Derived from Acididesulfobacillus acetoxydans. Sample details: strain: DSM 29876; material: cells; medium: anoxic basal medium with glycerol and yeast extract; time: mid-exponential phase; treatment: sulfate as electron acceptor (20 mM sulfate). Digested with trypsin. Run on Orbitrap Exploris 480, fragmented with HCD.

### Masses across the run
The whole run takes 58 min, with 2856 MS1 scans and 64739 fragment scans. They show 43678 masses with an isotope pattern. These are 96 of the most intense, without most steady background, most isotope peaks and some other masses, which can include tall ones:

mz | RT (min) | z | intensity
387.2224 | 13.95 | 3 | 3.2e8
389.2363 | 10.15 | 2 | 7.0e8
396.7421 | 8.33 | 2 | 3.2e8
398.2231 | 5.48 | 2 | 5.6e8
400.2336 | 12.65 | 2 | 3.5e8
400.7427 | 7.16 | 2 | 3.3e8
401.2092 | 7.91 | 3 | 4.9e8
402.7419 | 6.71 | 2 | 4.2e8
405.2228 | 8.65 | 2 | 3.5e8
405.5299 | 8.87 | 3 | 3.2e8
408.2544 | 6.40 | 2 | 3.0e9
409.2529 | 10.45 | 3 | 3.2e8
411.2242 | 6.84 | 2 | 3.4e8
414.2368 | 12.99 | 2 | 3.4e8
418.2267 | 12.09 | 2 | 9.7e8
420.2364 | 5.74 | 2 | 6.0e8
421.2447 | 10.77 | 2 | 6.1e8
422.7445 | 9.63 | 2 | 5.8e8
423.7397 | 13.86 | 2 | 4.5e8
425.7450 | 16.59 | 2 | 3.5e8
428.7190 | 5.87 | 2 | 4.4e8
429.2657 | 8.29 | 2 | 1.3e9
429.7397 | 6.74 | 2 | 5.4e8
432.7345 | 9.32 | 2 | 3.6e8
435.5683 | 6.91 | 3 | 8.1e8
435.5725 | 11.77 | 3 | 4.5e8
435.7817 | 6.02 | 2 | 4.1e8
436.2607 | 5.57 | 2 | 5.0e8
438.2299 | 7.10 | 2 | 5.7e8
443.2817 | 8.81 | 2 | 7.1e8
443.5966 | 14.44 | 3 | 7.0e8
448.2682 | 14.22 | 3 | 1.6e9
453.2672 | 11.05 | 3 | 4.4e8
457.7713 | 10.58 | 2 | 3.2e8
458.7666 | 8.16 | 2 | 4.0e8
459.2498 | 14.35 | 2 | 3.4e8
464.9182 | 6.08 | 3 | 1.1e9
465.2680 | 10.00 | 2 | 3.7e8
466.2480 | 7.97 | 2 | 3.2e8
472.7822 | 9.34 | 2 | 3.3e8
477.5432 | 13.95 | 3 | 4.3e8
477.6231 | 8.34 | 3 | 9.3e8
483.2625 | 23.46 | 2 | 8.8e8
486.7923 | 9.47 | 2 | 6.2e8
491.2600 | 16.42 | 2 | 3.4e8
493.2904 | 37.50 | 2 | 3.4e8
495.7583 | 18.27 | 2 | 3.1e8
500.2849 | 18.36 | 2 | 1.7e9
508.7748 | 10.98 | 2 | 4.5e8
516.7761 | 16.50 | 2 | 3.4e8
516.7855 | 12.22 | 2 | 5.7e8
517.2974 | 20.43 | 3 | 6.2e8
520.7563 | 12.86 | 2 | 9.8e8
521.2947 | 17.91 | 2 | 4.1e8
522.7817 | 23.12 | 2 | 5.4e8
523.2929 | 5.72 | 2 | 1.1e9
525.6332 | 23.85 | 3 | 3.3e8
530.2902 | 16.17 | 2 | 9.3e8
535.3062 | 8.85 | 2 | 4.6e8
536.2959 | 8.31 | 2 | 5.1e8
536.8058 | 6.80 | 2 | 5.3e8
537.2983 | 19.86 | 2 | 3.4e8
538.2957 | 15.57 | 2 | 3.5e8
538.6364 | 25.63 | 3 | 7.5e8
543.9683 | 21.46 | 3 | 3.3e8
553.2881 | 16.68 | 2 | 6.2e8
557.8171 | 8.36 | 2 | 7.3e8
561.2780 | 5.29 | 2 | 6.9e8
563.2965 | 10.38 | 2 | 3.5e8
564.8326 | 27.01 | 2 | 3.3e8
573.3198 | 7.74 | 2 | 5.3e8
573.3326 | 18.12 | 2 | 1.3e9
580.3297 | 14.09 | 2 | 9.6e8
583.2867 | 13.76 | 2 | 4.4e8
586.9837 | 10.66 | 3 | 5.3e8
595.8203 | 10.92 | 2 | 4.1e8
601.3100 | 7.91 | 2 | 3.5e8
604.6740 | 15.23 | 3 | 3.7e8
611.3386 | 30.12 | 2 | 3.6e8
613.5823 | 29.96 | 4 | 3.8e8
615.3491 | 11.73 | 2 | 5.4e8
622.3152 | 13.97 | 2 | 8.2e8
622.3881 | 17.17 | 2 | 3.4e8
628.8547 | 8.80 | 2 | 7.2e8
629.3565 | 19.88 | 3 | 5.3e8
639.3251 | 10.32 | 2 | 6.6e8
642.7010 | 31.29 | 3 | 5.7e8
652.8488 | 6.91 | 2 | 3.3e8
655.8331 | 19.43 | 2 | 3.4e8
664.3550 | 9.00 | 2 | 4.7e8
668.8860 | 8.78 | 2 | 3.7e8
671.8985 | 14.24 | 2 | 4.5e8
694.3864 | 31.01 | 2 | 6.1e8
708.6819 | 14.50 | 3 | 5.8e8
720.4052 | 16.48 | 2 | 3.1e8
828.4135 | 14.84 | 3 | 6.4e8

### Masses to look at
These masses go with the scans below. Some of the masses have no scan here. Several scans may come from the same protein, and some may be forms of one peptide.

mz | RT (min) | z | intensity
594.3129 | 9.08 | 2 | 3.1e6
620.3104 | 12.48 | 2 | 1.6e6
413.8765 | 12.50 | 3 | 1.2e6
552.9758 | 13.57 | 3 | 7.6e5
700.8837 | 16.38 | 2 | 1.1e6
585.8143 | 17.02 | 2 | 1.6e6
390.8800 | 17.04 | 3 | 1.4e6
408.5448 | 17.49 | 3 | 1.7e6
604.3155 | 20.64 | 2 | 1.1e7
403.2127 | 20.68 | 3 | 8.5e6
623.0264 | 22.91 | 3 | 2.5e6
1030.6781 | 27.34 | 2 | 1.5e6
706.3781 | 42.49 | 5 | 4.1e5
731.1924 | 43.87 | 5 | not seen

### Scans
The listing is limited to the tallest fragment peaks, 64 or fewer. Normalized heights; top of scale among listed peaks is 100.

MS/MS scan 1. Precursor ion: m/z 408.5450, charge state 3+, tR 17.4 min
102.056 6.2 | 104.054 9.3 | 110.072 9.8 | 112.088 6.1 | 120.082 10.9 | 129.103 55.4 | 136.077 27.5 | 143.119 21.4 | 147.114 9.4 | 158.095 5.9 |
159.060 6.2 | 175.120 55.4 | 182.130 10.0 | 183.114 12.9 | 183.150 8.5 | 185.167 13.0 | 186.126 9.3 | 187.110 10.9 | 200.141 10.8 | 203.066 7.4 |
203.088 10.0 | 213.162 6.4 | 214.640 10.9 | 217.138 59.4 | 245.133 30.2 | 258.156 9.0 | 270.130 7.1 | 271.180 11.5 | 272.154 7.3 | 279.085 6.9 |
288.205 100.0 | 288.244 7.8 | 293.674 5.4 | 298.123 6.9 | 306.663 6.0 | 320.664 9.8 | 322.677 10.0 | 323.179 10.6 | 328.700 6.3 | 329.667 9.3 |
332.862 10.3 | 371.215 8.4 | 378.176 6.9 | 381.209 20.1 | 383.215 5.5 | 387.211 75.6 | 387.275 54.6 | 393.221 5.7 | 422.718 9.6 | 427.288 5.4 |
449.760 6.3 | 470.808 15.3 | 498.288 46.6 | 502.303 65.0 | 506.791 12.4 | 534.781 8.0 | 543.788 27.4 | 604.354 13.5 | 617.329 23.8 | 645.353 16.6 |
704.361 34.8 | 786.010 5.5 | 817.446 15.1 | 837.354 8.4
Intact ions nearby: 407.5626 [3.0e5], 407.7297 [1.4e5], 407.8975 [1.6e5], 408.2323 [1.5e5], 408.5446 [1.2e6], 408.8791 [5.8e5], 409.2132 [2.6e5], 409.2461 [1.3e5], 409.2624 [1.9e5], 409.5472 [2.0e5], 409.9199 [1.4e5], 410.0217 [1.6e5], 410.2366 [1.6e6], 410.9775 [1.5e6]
Candidate sequences: {"M[Oxidation]MKISDDVLR": 0.60, "MM[Oxidation]KISDDVLR": 0.35}
Too few site-determining ions to place the modification firmly.
Fragment annotation for the leading candidate:
175.120 → y1
288.205 → y2
387.275 → y3
502.303 → y4
617.329 → y5
704.361 → y6
817.446 → y7
279.085 → b2
837.354 → b7
158.095 → y1-NH3
271.180 → y2-NH3
387.211 → prec-CH4SO+++
104.054 → M immonium
112.088 → R-NH3 immonium

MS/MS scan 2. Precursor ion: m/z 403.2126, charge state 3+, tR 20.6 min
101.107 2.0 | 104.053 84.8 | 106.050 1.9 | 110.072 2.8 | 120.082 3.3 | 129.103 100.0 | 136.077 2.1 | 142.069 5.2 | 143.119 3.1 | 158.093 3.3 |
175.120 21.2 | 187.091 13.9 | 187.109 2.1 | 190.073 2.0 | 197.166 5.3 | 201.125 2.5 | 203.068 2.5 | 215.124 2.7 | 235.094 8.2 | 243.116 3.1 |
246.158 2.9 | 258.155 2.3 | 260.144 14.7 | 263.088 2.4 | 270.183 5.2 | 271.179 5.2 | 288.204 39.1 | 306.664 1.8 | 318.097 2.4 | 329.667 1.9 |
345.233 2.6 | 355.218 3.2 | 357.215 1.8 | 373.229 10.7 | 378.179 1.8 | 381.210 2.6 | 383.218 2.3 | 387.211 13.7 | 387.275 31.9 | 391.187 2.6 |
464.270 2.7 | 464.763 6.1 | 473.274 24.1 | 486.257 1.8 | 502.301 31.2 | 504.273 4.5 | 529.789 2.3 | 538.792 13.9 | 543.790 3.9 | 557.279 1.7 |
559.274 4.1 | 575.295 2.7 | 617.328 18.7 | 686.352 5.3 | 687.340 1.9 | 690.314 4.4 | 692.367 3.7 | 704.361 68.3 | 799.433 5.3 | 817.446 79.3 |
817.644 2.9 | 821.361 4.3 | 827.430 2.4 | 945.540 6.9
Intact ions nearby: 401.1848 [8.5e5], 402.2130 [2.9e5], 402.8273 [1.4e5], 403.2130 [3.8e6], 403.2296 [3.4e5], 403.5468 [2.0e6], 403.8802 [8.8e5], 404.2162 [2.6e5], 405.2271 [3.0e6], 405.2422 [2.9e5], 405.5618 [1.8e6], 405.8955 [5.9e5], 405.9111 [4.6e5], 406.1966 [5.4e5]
Candidate sequences: {"MMKISDDVLR": 0.99}
Fragment annotation:
175.120 → y1
288.204 → y2
387.275 → y3
502.301 → y4
617.328 → y5
704.361 → y6
817.446 → y7
945.540 → y8
473.274 → y8++
538.792 → y9++
263.088 → b2
391.187 → b3
504.273 → b4
821.361 → b7
158.093 → y1-NH3
271.179 → y2-NH3
686.352 → y6-H2O
687.340 → y6-NH3
799.433 → y7-H2O
464.270 → y8-H2O++
464.763 → y8-NH3++
529.789 → y9-H2O++
187.091 → b3-H2O++
486.257 → b4-H2O
235.094 → a2
201.125 → int(IS)
203.068 → int(SD)
260.144 → int(MK)
318.097 → int(SDD)
373.229 → int(MKI)
101.107 → K immonium
104.053 → M immonium

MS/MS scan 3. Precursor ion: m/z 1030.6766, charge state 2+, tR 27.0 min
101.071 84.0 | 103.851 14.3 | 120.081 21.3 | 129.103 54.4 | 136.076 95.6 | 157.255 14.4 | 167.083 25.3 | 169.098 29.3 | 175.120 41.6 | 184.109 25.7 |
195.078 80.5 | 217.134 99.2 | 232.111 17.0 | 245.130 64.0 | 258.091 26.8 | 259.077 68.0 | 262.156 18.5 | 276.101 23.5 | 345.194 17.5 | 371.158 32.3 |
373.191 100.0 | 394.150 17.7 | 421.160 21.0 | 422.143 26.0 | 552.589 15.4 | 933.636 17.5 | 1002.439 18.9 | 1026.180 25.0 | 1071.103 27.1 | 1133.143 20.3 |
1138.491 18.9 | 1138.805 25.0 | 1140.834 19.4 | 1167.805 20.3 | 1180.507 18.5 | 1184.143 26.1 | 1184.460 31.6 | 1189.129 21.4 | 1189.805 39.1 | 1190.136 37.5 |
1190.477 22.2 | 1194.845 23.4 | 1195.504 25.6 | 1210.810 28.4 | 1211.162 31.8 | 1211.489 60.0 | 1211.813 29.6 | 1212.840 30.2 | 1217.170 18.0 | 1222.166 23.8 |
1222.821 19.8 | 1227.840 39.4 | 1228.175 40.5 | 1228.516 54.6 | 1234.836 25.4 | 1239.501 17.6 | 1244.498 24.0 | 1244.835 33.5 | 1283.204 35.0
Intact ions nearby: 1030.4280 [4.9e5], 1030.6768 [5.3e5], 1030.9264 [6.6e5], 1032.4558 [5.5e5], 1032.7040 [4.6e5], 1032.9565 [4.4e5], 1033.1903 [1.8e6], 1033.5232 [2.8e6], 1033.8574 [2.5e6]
Candidate sequences: not identified

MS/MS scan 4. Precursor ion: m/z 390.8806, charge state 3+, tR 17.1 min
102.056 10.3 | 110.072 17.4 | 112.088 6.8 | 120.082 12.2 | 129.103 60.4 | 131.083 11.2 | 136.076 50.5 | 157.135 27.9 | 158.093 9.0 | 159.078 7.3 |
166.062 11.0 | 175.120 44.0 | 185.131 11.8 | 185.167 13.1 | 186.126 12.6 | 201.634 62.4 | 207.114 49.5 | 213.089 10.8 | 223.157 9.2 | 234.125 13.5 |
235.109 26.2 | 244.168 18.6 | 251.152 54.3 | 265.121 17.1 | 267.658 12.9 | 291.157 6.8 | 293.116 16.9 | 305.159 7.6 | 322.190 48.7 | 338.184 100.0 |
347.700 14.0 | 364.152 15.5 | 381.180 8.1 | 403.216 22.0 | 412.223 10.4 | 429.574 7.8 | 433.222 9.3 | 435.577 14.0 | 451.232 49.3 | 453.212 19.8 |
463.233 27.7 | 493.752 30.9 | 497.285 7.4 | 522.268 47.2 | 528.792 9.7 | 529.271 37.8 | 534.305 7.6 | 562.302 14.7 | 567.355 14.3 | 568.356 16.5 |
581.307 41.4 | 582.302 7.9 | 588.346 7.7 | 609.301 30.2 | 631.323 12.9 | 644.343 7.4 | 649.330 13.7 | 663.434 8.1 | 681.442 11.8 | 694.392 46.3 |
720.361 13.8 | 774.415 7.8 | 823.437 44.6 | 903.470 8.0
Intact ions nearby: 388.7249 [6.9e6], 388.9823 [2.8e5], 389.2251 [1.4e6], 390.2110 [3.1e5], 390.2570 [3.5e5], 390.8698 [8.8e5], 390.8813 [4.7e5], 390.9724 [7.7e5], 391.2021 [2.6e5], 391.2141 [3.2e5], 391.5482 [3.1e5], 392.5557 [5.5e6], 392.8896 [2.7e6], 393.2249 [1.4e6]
Candidate sequences: {"LAYEIKDYR": 0.99}
Fragment annotation:
175.120 → y1
338.184 → y2
453.212 → y3
581.307 → y4
291.157 → y4++
694.392 → y5
347.700 → y5++
823.437 → y6
412.223 → y6++
493.752 → y7++
529.271 → y8++
185.131 → b2
158.093 → y1-NH3
403.216 → y6-H2O++
157.135 → a2
364.152 → int(AYE)
102.056 → E immonium
112.088 → R-NH3 immonium
136.076 → Y immonium
Apparently also in the isolation window: LHPDVSAEFR, 3+, precursor 390.87. Ions: b2 251.152, y2 322.190, y3 451.232, b4 463.233, y4 522.268, b5 562.302, y5 609.301, b6 649.330

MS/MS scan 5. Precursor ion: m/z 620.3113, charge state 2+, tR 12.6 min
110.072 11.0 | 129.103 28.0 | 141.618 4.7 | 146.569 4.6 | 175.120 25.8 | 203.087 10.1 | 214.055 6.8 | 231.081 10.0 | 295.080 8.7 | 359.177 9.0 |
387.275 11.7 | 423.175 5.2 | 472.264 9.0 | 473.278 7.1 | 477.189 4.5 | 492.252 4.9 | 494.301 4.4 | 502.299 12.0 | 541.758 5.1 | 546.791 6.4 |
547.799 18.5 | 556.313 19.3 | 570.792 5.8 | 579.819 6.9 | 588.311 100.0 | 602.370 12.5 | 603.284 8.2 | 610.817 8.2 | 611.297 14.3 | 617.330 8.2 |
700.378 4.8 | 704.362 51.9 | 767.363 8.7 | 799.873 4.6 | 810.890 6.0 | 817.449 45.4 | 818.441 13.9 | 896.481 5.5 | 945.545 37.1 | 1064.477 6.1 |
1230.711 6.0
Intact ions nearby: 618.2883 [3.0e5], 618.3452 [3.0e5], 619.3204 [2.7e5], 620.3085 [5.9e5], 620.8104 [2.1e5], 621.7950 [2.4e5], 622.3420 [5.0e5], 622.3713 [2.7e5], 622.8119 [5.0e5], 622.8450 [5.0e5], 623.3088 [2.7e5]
Relative to scan 2, the neutral mass is about 31.99 Da heavier. Shared peaks include that scan's y1, y3, y4, y5, y6, y7, y8 and y8++. Moved by the same mass: that scan's b2 to 295.080, b3 to 423.175.
Candidate sequences: {"M[Oxidation]M[Oxidation]KISDDVLR": 0.99}
Fragment annotation:
175.120 → y1
387.275 → y3
502.299 → y4
617.330 → y5
704.362 → y6
817.449 → y7
945.545 → y8
473.278 → y8++
546.791 → y9++
295.080 → b2
423.175 → b3
231.081 → b2-CH4SO
359.177 → b3-CH4SO
472.264 → b4-CH4SO
588.311 → prec-CH4SO++

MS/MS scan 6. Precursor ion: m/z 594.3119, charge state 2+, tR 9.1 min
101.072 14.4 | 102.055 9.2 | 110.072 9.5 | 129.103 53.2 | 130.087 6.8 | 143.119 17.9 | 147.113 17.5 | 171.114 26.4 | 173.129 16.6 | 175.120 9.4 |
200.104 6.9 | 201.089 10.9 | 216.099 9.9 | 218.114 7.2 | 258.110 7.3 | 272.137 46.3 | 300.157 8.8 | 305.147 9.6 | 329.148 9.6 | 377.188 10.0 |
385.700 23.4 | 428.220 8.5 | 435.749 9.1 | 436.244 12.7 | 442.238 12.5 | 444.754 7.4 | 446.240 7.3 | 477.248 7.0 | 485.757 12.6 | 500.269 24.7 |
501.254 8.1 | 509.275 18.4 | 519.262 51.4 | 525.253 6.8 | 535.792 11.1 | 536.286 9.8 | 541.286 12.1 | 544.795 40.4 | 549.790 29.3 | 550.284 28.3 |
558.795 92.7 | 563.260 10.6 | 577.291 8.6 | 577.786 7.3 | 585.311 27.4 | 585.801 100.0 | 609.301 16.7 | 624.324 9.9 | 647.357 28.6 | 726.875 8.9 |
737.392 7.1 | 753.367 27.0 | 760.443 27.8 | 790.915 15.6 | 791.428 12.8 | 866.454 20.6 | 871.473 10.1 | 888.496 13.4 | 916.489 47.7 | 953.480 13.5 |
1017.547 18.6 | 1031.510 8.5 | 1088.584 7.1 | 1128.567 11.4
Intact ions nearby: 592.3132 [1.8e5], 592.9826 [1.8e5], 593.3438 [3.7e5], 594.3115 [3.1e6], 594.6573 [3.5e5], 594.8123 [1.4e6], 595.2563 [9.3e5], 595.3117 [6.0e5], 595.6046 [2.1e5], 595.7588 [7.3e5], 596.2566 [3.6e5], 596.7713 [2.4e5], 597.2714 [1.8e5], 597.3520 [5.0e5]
Candidate sequences: {"RDNRVELSQA": 0.99}
Fragment annotation:
218.114 → y2
305.147 → y3
916.489 → y8
1031.510 → y9
272.137 → b2
385.700 → b6++
442.238 → b7++
485.757 → b8++
549.790 → b9++
200.104 → y2-H2O
201.089 → y2-NH3
525.253 → b4-NH3
624.324 → b5-NH3
753.367 → b6-NH3
377.188 → b6-NH3++
866.454 → b7-NH3
953.480 → b8-NH3
477.248 → b8-NH3++
585.311 → prec-H2O++
585.801 → prec-NH3++
101.072 → Q immonium
102.055 → E immonium
Apparently also in the isolation window: VAEQLKPSGMK, 2+, precursor 594.33. Ions: y1 147.113, b2 171.114, b3 300.157, y5 519.262, y6 647.357, y7 760.443, y8 888.496, y9 1017.547, y10 1088.584

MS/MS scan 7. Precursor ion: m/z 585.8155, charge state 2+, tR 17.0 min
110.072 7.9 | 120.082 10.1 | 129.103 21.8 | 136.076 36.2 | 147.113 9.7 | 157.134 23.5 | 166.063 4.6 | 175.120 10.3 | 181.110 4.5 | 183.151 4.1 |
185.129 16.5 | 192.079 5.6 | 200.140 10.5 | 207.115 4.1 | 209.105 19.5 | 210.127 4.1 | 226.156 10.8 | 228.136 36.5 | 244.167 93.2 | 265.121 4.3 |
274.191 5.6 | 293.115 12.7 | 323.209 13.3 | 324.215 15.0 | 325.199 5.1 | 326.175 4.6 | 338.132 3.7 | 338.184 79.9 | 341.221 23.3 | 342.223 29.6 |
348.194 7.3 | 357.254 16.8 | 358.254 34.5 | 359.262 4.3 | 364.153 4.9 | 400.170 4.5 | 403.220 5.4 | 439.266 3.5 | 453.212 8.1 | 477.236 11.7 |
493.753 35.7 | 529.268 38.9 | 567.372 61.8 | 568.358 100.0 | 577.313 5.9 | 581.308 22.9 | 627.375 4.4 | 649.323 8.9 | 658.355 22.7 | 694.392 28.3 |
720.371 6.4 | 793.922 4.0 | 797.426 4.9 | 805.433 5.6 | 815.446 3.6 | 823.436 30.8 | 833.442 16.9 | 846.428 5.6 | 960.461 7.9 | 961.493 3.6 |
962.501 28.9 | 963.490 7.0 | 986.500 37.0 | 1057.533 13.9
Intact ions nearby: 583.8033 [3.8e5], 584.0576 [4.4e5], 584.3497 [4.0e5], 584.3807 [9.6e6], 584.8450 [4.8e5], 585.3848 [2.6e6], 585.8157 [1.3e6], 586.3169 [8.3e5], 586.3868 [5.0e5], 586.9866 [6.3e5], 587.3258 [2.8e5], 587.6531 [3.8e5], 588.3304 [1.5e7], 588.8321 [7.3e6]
The same neutral mass as scan 4, in a different charge state and at about the same time. Recurring here: scan 4's y1, y2, y3, y4, y5, y6, y7++ and y8++.
Candidate sequences: {"LAYEIKDYR": 0.99}
Fragment annotation:
175.120 → y1
338.184 → y2
453.212 → y3
581.308 → y4
694.392 → y5
823.436 → y6
986.500 → y7
493.753 → y7++
1057.533 → y8
529.268 → y8++
185.129 → b2
348.194 → b3
477.236 → b4
833.442 → b7
403.220 → y6-H2O++
157.134 → a2
364.153 → int(AYE)
136.076 → Y immonium

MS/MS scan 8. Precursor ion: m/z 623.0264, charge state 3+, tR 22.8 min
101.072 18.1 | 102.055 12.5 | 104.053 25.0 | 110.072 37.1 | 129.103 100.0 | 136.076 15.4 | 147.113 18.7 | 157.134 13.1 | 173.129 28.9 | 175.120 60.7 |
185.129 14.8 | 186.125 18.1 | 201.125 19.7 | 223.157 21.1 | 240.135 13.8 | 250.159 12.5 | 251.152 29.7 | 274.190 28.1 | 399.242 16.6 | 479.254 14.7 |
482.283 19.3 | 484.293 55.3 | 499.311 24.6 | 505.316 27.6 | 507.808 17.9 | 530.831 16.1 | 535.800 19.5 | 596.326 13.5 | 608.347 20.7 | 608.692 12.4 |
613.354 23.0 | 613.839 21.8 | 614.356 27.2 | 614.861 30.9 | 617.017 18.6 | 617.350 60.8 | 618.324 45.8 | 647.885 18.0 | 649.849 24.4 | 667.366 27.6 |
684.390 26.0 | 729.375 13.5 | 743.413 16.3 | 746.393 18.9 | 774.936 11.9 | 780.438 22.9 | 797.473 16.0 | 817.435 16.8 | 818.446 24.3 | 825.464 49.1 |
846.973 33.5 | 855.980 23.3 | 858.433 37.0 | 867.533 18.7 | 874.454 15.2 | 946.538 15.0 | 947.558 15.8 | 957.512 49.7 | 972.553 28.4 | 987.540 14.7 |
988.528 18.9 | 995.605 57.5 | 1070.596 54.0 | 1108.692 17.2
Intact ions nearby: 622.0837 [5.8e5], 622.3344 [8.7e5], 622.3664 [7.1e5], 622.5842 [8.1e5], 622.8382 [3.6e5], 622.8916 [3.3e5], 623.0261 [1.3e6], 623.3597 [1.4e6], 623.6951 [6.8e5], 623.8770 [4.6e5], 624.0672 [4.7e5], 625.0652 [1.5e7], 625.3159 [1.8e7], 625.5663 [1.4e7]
Candidate sequences: {"SLTDRGVEVLIANPARR": 0.99}
Fragment annotation:
175.120 → y1
499.311 → y4
250.159 → y4++
613.354 → y5
684.390 → y6
797.473 → y7
399.242 → y7++
505.316 → y9++
647.885 → y12++
201.125 → b2
858.433 → b8
957.512 → b9
479.254 → b9++
1070.596 → b10
535.800 → b10++
846.973 → b16++
482.283 → y4-NH3
596.326 → y5-NH3
667.366 → y6-NH3
780.438 → y7-NH3
774.936 → y14-NH3++
825.464 → y15-NH3++
173.129 → a2
617.017 → prec-H2O+++
617.350 → prec-NH3+++
157.134 → int(IA-CO)
185.129 → int(IA)
102.055 → E immonium

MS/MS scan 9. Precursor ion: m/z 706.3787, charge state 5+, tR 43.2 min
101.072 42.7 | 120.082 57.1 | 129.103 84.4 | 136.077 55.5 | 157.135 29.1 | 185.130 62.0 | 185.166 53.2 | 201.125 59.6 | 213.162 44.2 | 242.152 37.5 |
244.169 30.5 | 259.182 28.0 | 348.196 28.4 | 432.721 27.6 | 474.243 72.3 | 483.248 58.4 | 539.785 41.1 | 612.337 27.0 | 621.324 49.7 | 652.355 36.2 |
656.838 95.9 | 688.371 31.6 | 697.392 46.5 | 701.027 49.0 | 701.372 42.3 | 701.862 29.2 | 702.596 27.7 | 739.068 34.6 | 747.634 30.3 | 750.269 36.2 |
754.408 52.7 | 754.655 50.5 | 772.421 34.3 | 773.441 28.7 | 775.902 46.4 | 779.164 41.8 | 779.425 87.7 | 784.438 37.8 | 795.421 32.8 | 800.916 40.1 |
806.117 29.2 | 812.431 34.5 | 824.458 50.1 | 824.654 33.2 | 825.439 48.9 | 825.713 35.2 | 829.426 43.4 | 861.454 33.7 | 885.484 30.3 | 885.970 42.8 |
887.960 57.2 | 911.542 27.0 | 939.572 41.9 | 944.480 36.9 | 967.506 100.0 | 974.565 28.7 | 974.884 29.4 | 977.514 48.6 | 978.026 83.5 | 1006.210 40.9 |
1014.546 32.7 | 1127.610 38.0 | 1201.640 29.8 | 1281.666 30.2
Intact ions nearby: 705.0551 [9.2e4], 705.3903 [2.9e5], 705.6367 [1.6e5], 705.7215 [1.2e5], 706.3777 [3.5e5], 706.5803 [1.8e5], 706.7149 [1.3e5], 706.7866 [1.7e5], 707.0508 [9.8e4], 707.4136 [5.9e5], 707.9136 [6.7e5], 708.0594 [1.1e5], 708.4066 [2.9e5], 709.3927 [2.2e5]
Candidate sequences: unassigned

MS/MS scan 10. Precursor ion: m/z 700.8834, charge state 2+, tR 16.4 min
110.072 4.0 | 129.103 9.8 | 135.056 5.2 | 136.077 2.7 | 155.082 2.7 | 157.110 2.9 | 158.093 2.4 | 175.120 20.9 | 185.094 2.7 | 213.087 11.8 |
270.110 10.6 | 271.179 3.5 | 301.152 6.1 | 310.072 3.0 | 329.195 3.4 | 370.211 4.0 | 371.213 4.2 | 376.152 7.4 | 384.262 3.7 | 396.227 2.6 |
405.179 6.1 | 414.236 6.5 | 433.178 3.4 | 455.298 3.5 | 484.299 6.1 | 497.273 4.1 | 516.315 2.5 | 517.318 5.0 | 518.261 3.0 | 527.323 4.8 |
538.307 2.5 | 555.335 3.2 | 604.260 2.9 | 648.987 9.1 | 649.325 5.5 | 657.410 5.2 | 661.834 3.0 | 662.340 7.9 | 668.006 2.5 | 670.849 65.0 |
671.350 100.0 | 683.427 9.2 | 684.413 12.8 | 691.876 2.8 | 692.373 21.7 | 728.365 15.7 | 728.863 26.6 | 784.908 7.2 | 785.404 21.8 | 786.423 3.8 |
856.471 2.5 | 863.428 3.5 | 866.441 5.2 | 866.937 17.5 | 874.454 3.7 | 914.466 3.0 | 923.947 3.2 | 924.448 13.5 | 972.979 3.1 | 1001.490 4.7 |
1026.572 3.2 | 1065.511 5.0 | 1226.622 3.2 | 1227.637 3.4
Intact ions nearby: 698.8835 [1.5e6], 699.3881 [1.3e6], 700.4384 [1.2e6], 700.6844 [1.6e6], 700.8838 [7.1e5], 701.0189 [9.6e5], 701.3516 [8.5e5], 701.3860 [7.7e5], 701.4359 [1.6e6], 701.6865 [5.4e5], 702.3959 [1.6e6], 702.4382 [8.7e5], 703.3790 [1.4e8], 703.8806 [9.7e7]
Candidate sequences: {"RLQELGLSEAER": 0.90}
Fragment annotation:
175.120 → y1
874.454 → y8
1026.572 → b9
1226.622 → b11
157.110 → y1-H2O
158.093 → y1-NH3
1227.637 → y11-NH3
691.876 → prec-H2O++
692.373 → prec-NH3++

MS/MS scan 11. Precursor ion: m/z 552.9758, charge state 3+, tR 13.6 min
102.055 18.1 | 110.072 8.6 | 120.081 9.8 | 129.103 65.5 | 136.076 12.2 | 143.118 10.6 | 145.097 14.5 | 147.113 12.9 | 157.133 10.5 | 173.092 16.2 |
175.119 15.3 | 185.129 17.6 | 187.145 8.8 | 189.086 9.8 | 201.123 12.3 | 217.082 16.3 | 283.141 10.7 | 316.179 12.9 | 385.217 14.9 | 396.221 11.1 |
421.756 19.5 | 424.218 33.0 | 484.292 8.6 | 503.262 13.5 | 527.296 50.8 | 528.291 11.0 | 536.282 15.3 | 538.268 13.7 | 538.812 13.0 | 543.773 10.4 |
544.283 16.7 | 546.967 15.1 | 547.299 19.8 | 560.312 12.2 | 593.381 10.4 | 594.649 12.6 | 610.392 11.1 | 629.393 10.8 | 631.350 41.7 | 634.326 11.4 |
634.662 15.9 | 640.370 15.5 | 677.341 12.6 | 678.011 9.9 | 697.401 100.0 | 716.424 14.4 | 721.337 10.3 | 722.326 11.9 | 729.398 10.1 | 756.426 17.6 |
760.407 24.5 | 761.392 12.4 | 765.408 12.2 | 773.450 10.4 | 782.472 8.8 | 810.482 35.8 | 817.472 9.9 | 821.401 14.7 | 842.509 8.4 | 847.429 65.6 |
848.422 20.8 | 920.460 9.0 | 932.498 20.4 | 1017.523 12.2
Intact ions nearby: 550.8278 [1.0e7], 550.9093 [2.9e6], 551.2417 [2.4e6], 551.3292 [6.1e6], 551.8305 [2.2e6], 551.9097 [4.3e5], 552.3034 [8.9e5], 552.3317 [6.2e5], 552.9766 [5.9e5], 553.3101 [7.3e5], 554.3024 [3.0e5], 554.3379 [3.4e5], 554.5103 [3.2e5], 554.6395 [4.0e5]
Candidate sequences: {"RLQELGLSEAERQK": 0.99}
Fragment annotation:
147.113 → y1
560.312 → y4
631.350 → y5
316.179 → y5++
760.407 → y6
847.429 → y7
424.218 → y7++
1017.523 → y9
527.296 → b4
640.370 → b5
697.401 → b6
810.482 → b7
129.103 → y1-H2O
546.967 → prec-H2O+++
547.299 → prec-NH3+++
102.055 → E immonium

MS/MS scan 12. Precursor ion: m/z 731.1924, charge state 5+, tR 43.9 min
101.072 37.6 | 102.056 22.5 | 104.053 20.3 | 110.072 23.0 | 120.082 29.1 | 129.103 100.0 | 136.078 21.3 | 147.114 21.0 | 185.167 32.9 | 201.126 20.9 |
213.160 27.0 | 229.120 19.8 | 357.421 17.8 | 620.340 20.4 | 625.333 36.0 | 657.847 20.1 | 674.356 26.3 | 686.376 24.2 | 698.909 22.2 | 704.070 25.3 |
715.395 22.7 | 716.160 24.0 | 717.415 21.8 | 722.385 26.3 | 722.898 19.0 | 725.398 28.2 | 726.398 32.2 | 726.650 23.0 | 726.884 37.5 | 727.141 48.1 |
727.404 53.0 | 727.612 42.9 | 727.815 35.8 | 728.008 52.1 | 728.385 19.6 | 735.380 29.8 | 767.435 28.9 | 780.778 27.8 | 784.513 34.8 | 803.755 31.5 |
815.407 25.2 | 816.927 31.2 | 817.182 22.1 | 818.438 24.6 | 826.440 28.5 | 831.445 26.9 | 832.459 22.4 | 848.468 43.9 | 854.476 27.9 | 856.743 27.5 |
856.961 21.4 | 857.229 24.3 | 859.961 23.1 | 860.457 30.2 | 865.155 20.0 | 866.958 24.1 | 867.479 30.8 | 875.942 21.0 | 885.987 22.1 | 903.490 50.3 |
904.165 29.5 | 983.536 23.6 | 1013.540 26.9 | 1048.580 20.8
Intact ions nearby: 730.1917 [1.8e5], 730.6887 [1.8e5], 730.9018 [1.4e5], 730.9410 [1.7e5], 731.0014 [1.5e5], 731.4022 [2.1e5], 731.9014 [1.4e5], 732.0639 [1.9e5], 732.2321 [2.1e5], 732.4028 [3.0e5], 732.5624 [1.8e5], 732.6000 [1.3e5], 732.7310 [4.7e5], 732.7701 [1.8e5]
Candidate sequences: unassigned

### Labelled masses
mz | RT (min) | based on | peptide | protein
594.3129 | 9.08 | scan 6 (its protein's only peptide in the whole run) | RDNRVELSQA | DUF1659 domain-containing protein (A0A8S0XD61) (rests on one peptide)
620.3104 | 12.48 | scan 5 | M[Oxidation]M[Oxidation]KISDDVLR | rpsF
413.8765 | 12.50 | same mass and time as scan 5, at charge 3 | M[Oxidation]M[Oxidation]KISDDVLR | rpsF
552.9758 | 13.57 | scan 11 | RLQELGLSEAERQK | DNA repair protein RecN (A0A8S0XY97)
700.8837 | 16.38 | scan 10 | RLQELGLSEAER | DNA repair protein RecN (A0A8S0XY97)
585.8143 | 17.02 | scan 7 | LAYEIKDYR | rpsF
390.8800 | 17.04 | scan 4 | LAYEIKDYR | rpsF
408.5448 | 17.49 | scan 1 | M[Oxidation]MKISDDVLR (site uncertain) | rpsF
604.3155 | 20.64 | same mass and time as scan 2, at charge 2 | MMKISDDVLR | rpsF
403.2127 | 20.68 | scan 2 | MMKISDDVLR | rpsF
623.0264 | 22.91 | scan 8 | SLTDRGVEVLIANPARR | Lactose phosphotransferase system repressor (A0A8S0WGI8)
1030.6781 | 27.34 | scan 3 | unknown | -
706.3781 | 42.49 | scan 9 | unknown | -
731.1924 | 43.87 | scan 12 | unknown | -

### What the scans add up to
- Scans 1, 2, 4, 5 and 7: 2 peptides of Small ribosomal subunit protein bS6 (rpsF, A0A8S0X354). These scans cover residues 48-56 and 78-87 of its 95 residues.
- Scans 10 and 11: 2 peptides of DNA repair protein RecN (DEACI_2525, A0A8S0XY97). These scans cover residues 174-187 of its 571 residues.